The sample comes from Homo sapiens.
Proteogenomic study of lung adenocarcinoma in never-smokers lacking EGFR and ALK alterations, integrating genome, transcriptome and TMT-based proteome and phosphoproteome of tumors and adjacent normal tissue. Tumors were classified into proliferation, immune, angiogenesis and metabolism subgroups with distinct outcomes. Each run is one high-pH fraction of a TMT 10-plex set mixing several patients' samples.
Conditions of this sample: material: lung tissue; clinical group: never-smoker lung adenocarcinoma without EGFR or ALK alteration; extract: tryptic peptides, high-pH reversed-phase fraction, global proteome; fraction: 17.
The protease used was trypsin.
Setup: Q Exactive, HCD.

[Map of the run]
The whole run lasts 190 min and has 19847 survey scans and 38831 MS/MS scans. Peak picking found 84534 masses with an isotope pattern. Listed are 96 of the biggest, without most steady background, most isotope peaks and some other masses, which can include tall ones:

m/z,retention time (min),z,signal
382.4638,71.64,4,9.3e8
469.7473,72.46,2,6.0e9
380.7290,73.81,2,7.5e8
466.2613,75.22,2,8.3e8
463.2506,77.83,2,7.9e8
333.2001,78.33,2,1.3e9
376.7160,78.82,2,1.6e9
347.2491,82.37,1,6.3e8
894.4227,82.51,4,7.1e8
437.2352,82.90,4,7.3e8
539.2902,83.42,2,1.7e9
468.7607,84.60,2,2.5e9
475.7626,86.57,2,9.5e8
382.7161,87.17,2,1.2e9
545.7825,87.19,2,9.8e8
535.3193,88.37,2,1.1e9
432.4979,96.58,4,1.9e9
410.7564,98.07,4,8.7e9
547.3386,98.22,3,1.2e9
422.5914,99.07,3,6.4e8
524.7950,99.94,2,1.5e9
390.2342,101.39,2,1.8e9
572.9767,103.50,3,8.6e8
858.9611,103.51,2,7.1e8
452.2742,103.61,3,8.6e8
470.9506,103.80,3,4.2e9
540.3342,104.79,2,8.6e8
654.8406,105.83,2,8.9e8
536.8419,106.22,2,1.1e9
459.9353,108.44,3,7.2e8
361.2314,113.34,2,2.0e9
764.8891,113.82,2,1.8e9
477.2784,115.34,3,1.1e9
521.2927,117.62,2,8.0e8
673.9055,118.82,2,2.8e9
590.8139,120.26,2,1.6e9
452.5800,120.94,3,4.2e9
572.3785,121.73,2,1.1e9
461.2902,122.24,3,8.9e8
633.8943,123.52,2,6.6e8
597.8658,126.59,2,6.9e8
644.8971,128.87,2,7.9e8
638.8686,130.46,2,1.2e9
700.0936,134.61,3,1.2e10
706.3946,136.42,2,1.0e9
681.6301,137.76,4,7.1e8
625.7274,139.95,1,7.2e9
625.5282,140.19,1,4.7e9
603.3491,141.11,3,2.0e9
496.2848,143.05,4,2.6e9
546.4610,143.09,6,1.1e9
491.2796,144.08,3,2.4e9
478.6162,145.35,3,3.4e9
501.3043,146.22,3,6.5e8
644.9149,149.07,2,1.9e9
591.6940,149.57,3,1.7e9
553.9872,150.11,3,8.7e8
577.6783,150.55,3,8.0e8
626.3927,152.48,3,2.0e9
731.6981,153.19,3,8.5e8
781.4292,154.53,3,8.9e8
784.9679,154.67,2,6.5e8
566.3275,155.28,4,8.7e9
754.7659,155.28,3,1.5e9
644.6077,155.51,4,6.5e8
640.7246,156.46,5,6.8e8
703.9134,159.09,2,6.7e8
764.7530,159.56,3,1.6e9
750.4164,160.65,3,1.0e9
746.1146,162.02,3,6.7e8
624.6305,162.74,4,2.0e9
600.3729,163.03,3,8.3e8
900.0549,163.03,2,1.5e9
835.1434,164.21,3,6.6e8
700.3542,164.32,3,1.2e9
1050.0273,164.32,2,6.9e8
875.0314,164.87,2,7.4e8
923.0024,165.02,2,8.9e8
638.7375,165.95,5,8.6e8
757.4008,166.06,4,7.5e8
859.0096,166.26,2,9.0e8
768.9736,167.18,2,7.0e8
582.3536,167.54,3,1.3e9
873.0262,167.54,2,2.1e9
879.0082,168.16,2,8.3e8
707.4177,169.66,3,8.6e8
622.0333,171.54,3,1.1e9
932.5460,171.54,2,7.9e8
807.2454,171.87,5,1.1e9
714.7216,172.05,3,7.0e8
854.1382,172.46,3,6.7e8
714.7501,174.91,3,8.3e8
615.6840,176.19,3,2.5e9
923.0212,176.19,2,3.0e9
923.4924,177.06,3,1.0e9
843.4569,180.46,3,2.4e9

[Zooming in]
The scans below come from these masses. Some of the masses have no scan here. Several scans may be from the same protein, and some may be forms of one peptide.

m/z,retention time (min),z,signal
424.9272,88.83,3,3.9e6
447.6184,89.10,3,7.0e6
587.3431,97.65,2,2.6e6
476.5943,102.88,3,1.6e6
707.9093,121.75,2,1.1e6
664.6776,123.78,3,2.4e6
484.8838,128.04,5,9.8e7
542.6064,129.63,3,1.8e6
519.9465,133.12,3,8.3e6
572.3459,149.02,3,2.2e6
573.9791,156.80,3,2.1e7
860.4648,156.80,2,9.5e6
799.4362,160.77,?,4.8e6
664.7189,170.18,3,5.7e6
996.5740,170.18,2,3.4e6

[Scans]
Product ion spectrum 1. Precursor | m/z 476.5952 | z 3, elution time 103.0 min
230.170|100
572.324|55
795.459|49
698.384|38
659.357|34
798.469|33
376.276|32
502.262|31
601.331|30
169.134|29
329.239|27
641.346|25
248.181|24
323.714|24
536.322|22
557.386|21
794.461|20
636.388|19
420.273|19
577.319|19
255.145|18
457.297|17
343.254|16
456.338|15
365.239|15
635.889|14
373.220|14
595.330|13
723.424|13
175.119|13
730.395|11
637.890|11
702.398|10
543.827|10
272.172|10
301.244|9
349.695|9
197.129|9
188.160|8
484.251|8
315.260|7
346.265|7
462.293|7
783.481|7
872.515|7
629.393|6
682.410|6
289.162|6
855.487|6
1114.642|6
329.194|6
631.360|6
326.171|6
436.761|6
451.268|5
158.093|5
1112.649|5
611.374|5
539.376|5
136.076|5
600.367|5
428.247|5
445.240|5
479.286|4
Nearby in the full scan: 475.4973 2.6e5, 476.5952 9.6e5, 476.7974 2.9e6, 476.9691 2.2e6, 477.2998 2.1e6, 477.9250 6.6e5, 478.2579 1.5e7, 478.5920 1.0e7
Labelled peaks: 175.119 = y1; 272.172 = y2; 373.220 = y3; 502.262 = y4; 601.331 = y5; 698.384 = y6; 349.695 = y6^2; 329.239 = b1; 457.297 = b2; 572.324 = b3; 659.357 = b4; 730.395 = b5; 158.093 = y1-NH3; 255.145 = y2-NH3; 484.251 = y4-H2O; 641.346 = b4-H2O; 301.244 = a1; 631.360 = a4; 702.398 = a5; 326.171 = internal PVE; 230.170 = tag ion
Best match: [TMT6plex]-VQDSAPVETPR - firm

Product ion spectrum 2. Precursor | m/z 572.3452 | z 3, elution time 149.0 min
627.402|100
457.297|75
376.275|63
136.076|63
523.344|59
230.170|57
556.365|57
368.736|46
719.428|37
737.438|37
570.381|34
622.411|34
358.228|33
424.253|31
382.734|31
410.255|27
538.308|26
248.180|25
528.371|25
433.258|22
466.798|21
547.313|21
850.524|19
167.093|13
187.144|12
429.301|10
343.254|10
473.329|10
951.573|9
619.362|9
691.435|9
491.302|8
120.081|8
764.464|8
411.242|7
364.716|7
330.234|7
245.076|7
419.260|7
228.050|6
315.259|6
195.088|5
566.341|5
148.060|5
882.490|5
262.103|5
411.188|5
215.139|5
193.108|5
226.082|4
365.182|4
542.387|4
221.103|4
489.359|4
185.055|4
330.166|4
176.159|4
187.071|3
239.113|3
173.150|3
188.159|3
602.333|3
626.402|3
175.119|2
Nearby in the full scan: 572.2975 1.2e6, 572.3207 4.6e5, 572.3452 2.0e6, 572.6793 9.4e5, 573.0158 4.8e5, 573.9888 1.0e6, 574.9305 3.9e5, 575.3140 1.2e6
Labelled peaks: 376.275 = y1; 523.344 = y2; 622.411 = y3; 737.438 = y4; 850.524 = y5; 951.573 = y6; 358.228 = b1; 457.297 = b2; 570.381 = b3; 627.402 = b4; 764.464 = b5; 382.734 = b5^2; 433.258 = b6^2; 547.313 = b8^2; 719.428 = y4-H2O; 424.253 = b6-H2O^2; 538.308 = b8-H2O^2; 330.234 = a1; 429.301 = a2; 542.387 = a3; 566.341 = p-H2O^3; 167.093 = internal GH-CO; 187.144 = internal TL-CO; 195.088 = internal GH; 215.139 = internal TL; 221.103 = internal HT-H2O; 239.113 = internal HT; 330.166 = internal TLD; 120.081 = immonium F; 230.170 = tag ion
Best match: [TMT6plex]-QVLGHTLDVFK[TMT6plex] - firm

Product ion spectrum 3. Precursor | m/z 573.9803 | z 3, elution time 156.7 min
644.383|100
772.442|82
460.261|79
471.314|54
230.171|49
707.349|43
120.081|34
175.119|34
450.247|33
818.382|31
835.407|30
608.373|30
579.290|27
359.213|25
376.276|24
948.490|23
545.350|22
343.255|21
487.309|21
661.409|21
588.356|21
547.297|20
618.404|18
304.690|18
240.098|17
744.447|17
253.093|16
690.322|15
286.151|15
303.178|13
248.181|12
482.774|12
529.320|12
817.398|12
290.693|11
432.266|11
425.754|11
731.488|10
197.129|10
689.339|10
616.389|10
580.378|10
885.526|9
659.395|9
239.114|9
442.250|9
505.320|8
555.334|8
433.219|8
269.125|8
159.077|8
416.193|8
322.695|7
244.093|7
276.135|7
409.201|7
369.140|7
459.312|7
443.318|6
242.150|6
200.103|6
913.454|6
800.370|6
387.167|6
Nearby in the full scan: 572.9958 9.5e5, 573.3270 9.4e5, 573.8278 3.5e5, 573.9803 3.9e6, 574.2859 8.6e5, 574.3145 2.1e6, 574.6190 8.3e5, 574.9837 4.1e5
Labelled peaks: 175.119 = y1; 303.178 = y2; 450.247 = y3; 579.290 = y4; 707.349 = y5; 835.407 = y6; 948.490 = y7; 359.213 = b1; 460.261 = b2; 644.383 = b4; 772.442 = b5; 885.526 = b6; 286.151 = y2-NH3; 433.219 = y3-NH3; 689.339 = y5-H2O; 690.322 = y5-NH3; 817.398 = y6-H2O; 818.382 = y6-NH3; 409.201 = y6-H2O^2; 442.250 = b2-H2O; 555.334 = b3-H2O; 432.266 = a2; 545.350 = a3; 616.389 = a4; 744.447 = a5; 200.103 = internal AQ; 242.150 = internal QL; 276.135 = internal FQ; 120.081 = immonium F; 230.171 = tag ion
Best match: [TMT6plex]-ETLAQLQQEFQR - firm

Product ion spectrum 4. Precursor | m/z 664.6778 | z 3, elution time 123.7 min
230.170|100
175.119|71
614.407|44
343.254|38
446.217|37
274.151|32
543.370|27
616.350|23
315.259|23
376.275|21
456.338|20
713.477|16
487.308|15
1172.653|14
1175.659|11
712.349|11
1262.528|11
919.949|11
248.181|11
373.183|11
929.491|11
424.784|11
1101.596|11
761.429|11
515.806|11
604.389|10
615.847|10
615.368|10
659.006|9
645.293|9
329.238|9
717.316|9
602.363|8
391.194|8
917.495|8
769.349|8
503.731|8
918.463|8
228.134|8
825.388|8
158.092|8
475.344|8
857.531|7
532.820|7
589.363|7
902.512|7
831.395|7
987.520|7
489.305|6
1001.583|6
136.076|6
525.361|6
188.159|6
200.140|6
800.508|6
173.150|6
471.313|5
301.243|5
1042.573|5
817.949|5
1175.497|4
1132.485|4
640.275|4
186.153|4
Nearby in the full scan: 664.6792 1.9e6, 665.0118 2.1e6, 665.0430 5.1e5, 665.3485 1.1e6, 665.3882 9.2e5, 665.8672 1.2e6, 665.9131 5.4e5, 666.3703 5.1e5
Labelled peaks: -
Best match: no confident match

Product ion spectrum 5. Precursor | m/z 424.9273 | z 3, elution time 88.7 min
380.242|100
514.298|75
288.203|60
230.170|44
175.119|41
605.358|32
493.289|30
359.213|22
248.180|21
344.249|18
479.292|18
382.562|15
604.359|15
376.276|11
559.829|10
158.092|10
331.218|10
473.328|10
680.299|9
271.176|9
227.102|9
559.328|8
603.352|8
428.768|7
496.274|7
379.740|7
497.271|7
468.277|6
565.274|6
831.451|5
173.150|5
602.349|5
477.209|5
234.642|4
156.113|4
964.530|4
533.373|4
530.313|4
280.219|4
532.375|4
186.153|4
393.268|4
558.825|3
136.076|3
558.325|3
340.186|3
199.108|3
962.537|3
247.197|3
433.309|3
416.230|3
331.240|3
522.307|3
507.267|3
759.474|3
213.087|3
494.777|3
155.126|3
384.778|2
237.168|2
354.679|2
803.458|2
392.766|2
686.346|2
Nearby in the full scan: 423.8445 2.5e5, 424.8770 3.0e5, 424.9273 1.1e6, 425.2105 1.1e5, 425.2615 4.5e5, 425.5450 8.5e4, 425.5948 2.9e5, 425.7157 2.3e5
Labelled peaks: 175.119 = y1; 288.203 = y2; 514.298 = y4; 686.346 = y6; 759.474 = b3; 380.242 = b3^2; 428.768 = b4^2; 493.289 = b5^2; 158.092 = y1-NH3; 271.176 = y2-NH3; 497.271 = y4-NH3; 199.108 = internal PE-CO; 213.087 = internal DP; 227.102 = internal PE; 340.186 = internal PEL; 230.170 = tag ion
Best match: [TMT6plex]-K[TMT6plex]GDPELR - firm

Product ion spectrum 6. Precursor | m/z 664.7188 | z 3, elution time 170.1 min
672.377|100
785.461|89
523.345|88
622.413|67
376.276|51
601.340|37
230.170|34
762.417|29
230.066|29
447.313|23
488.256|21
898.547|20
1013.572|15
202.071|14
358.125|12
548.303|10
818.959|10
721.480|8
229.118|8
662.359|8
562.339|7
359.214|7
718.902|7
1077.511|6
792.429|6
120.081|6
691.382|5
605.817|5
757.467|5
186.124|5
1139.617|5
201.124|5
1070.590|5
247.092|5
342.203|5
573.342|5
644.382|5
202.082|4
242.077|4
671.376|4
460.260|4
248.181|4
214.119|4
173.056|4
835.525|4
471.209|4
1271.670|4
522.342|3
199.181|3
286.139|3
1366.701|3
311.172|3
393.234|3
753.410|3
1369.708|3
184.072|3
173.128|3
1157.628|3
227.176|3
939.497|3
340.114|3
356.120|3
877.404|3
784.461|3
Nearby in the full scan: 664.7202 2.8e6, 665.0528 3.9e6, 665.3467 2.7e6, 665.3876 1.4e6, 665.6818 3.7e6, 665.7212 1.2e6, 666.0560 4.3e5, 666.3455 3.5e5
Labelled peaks: 376.276 = y1; 523.345 = y2; 622.413 = y3; 721.480 = y4; 835.525 = y5; 359.214 = b1; 488.256 = b2; 601.340 = b3; 672.377 = b4; 785.461 = b5; 898.547 = b6; 1013.572 = b7; 1070.590 = b8; 1157.628 = b9; 1271.670 = b10; 1139.617 = b9-H2O; 460.260 = a2; 573.342 = a3; 644.382 = a4; 757.467 = a5; 173.056 = internal DG; 184.072 = internal SN-H2O; 186.124 = internal NV-CO; 199.181 = internal LL-CO; 201.124 = internal LD-CO; 202.082 = internal SN; 214.119 = internal NV; 227.176 = internal LL; 229.118 = internal LD; 286.139 = internal LDG; 342.203 = internal LLD; 120.081 = immonium F; 230.170 = tag ion
Best match: [TMT6plex]-EELALLDGSNVVFK[TMT6plex] - firm

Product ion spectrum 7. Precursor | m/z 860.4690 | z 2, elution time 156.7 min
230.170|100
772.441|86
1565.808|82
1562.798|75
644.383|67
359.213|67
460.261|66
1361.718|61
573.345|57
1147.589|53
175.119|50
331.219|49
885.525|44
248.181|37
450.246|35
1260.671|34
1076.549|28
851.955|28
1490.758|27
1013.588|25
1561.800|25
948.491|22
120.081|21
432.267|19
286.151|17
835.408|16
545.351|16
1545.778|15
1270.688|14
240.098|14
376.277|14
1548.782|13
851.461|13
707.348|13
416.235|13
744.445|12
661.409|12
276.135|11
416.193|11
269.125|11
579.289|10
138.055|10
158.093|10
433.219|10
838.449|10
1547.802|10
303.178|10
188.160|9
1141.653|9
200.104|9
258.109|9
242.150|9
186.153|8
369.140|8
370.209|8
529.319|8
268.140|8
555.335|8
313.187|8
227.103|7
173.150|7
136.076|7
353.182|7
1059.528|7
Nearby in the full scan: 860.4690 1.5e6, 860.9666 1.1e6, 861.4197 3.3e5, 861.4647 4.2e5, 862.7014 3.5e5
Same neutral mass as scan 3, in a different charge state and at about the same time. The peaks in common include that scan's b6, y1, y2, y3, y4, y5, y6 and y7.
Labelled peaks: 175.119 = y1; 303.178 = y2; 450.246 = y3; 579.289 = y4; 707.348 = y5; 835.408 = y6; 948.491 = y7; 1076.549 = y8; 1147.589 = y9; 1260.671 = y10; 1361.718 = y11; 359.213 = b1; 460.261 = b2; 573.345 = b3; 644.383 = b4; 772.441 = b5; 885.525 = b6; 1013.588 = b7; 1141.653 = b8; 1270.688 = b9; 158.093 = y1-NH3; 286.151 = y2-NH3; 433.219 = y3-NH3; 1059.528 = y8-NH3; 555.335 = b3-H2O; 331.219 = a1; 432.267 = a2; 545.351 = a3; 744.445 = a5; 851.461 = p-H2O^2; 851.955 = p-NH3^2; 200.104 = internal AQ; 240.098 = internal QE-H2O; 242.150 = internal QL; 258.109 = internal QE; 276.135 = internal FQ; 313.187 = internal LAQ; 370.209 = internal QLQ; 120.081 = immonium F; 230.170 = tag ion
Best match: [TMT6plex]-ETLAQLQQEFQR - firm

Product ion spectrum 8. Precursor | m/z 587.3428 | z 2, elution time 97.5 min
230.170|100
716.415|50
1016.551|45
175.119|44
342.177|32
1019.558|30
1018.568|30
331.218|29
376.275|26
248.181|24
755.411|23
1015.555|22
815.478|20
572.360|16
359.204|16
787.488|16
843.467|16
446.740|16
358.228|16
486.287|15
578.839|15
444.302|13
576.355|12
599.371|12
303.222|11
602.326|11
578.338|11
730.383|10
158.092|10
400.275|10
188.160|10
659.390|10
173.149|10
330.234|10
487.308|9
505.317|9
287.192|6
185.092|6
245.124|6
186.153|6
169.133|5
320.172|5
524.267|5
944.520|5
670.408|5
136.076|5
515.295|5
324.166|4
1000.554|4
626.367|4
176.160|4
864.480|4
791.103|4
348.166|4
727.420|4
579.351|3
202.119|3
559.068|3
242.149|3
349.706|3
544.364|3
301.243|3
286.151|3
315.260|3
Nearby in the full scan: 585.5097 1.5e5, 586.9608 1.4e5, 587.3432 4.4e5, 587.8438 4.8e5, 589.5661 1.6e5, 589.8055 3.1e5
Labelled peaks: 175.119 = y1; 359.204 = y3; 515.295 = y5; 602.326 = y6; 730.383 = y7; 843.467 = y8; 331.218 = b1; 444.302 = b2; 572.360 = b3; 659.390 = b4; 716.415 = b5; 815.478 = b6; 158.092 = y1-NH3; 245.124 = y2-NH3; 342.177 = y3-NH3; 303.222 = a1; 544.364 = a3; 787.488 = a6; 578.338 = p-H2O^2; 230.170 = tag ion; 578.839 = p-H2O^2+i
Best match: [TMT6plex]-TLQSGVPSR - firm

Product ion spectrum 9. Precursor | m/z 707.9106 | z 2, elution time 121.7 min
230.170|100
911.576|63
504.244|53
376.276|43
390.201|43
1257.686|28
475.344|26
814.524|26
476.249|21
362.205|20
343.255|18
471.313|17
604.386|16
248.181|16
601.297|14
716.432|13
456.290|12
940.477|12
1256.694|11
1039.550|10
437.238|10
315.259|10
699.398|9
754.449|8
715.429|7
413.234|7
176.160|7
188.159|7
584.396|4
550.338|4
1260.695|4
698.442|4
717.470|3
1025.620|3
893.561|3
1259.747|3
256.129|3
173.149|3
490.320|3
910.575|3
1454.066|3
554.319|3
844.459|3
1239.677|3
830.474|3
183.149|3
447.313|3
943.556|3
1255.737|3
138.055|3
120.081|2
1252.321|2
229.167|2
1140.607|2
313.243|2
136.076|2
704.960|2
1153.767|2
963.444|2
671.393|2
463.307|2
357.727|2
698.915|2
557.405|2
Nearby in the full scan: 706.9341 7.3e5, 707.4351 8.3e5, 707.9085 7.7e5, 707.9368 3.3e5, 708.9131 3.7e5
Labelled peaks: 376.276 = y1; 475.344 = y2; 604.386 = y3; 717.470 = y4; 814.524 = y5; 911.576 = y6; 456.290 = y6^2; 1025.620 = y7; 390.201 = b1; 504.244 = b2; 601.297 = b3; 940.477 = b6; 1039.550 = b7; 893.561 = y6-H2O; 362.205 = a1; 476.249 = a2; 699.398 = p-NH3^2; 437.238 = internal PPLE; 230.170 = tag ion
Best match: [TMT6plex]-C[Carbamidomethyl]NPPLEVK[TMT6plex] - firm

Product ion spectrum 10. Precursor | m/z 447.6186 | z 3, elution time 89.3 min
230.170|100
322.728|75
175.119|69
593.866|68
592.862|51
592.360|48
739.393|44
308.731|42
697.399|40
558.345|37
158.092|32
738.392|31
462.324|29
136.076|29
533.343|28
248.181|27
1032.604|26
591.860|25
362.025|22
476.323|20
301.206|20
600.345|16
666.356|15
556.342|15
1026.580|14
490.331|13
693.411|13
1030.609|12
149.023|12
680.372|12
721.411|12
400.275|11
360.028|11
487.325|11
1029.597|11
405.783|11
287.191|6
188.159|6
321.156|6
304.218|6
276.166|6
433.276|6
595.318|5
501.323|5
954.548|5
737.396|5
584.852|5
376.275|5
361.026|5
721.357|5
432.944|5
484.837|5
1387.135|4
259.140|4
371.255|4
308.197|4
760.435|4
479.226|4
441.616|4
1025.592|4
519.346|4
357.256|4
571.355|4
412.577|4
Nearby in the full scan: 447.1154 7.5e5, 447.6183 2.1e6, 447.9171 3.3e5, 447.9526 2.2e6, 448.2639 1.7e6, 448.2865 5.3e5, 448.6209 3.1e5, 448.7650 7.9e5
Labelled peaks: 175.119 = y1; 276.166 = y2; 600.345 = y5; 697.399 = y6; 287.191 = b1; 322.728 = b2^2; 371.255 = b3^2; 476.323 = b5^2; 533.343 = b6^2; 158.092 = y1-NH3; 259.140 = y2-NH3; 680.372 = y6-NH3; 441.616 = p-H2O^3; 308.197 = internal PPL; 230.170 = tag ion
Best match: [TMT6plex]-GK[TMT6plex]PPLNTR - firm

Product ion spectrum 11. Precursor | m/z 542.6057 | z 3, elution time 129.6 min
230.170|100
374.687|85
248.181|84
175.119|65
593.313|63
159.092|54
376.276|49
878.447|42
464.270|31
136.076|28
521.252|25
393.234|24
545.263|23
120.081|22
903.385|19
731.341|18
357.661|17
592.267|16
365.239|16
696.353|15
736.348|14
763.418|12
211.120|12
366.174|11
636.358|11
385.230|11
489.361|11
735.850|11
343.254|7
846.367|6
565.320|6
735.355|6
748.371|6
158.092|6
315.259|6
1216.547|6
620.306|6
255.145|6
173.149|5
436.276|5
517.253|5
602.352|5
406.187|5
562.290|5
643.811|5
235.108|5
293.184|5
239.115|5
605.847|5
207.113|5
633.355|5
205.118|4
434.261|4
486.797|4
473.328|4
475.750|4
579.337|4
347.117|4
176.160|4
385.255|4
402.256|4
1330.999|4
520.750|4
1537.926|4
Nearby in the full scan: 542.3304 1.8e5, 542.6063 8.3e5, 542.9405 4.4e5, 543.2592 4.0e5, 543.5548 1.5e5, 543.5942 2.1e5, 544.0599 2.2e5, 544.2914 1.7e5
Labelled peaks: 175.119 = y1; 402.256 = y3; 562.290 = y4; 748.371 = y5; 374.687 = y5^2; 517.253 = y8^2; 393.234 = b1; 464.270 = b2; 593.313 = b3; 763.418 = b5; 878.447 = b6; 158.092 = y1-NH3; 385.230 = y3-NH3; 545.263 = y4-NH3; 731.341 = y5-NH3; 366.174 = y5-NH3^2; 846.367 = y6-NH3; 903.385 = y7-NH3; 1216.547 = y10-NH3; 365.239 = a1; 436.276 = a2; 565.320 = a3; 347.117 = internal WC[Carbamidomethyl]; 136.076 = immonium Y; 159.092 = immonium W; 230.170 = tag ion
Best match: [TMT6plex]-YAELGDWC[Carbamidomethyl]ARR - firm

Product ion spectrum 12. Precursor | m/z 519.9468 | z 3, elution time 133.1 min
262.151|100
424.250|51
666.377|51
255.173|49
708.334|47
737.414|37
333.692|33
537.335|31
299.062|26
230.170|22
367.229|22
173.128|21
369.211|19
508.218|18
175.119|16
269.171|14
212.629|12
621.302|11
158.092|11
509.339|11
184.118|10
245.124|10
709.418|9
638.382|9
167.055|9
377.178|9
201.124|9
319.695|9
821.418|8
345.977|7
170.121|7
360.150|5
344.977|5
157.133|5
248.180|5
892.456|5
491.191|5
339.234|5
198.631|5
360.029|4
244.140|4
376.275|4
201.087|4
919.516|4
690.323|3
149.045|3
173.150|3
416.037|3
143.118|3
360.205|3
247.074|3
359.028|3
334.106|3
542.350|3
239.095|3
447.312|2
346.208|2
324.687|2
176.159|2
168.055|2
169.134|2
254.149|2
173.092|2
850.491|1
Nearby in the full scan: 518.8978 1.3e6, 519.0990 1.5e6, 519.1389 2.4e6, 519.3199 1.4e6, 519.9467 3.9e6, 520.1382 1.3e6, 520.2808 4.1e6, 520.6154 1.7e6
Labelled peaks: 175.119 = y1; 262.151 = y2; 377.178 = y3; 508.218 = y4; 621.302 = y5; 708.334 = y6; 821.418 = y7; 892.456 = y8; 367.229 = b1; 184.118 = b1^2; 424.250 = b2; 212.629 = b2^2; 537.335 = b3; 269.171 = b3^2; 666.377 = b4; 333.692 = b4^2; 737.414 = b5; 369.211 = b5^2; 850.491 = b6; 158.092 = y1-NH3; 244.140 = y2-H2O; 245.124 = y2-NH3; 360.150 = y3-NH3; 491.191 = y4-NH3; 690.323 = y6-H2O; 324.687 = b4-H2O^2; 360.205 = b5-H2O^2; 919.516 = b7-H2O; 339.234 = a1; 509.339 = a3; 638.382 = a4; 709.418 = a5; 173.092 = internal EA-CO; 173.128 = internal IS-CO; 201.087 = internal EA; 201.124 = internal IS; 247.074 = internal MD; 334.106 = internal MDS; 230.170 = tag ion
Best match: [TMT6plex]-HGLEAISIMDSR - firm

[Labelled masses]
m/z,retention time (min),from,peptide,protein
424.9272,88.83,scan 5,[TMT6plex]-K[TMT6plex]GDPELR,RENBP
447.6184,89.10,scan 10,[TMT6plex]-GK[TMT6plex]PPLNTR,HMOX1
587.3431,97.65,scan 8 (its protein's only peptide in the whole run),[TMT6plex]-TLQSGVPSR,IGKV1-9 (or a close relative) (rests on one peptide)
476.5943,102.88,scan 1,[TMT6plex]-VQDSAPVETPR,HMOX1
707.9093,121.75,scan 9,[TMT6plex]-C[Carbamidomethyl]NPPLEVK[TMT6plex],CLMN
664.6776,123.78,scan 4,unknown,-
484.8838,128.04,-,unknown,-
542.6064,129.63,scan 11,[TMT6plex]-YAELGDWC[Carbamidomethyl]ARR,RENBP
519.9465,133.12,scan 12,[TMT6plex]-HGLEAISIMDSR,VARS1
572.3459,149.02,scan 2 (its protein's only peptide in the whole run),[TMT6plex]-QVLGHTLDVFK[TMT6plex],TOP3B (rests on one peptide)
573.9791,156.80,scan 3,[TMT6plex]-ETLAQLQQEFQR,PFDN6
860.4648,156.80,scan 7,[TMT6plex]-ETLAQLQQEFQR,PFDN6
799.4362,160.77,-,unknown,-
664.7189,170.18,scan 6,[TMT6plex]-EELALLDGSNVVFK[TMT6plex],PFDN6
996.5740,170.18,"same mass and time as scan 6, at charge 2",[TMT6plex]-EELALLDGSNVVFK[TMT6plex],PFDN6

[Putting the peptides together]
- Scans 1 and 10: 2 peptides of Heme oxygenase 1 (HMOX1, P09601). These scans cover residues 244-262 of its 288 residues.
- Scans 3, 6 and 7: 2 peptides of Prefoldin subunit 6 (PFDN6, O15212). These scans cover residues 45-58 and 106-117 of its 129 residues.
- Scans 5 and 11: 2 peptides of N-acylglucosamine 2-epimerase (RENBP, P51606). These scans cover residues 213-223 and 273-279 of its 427 residues.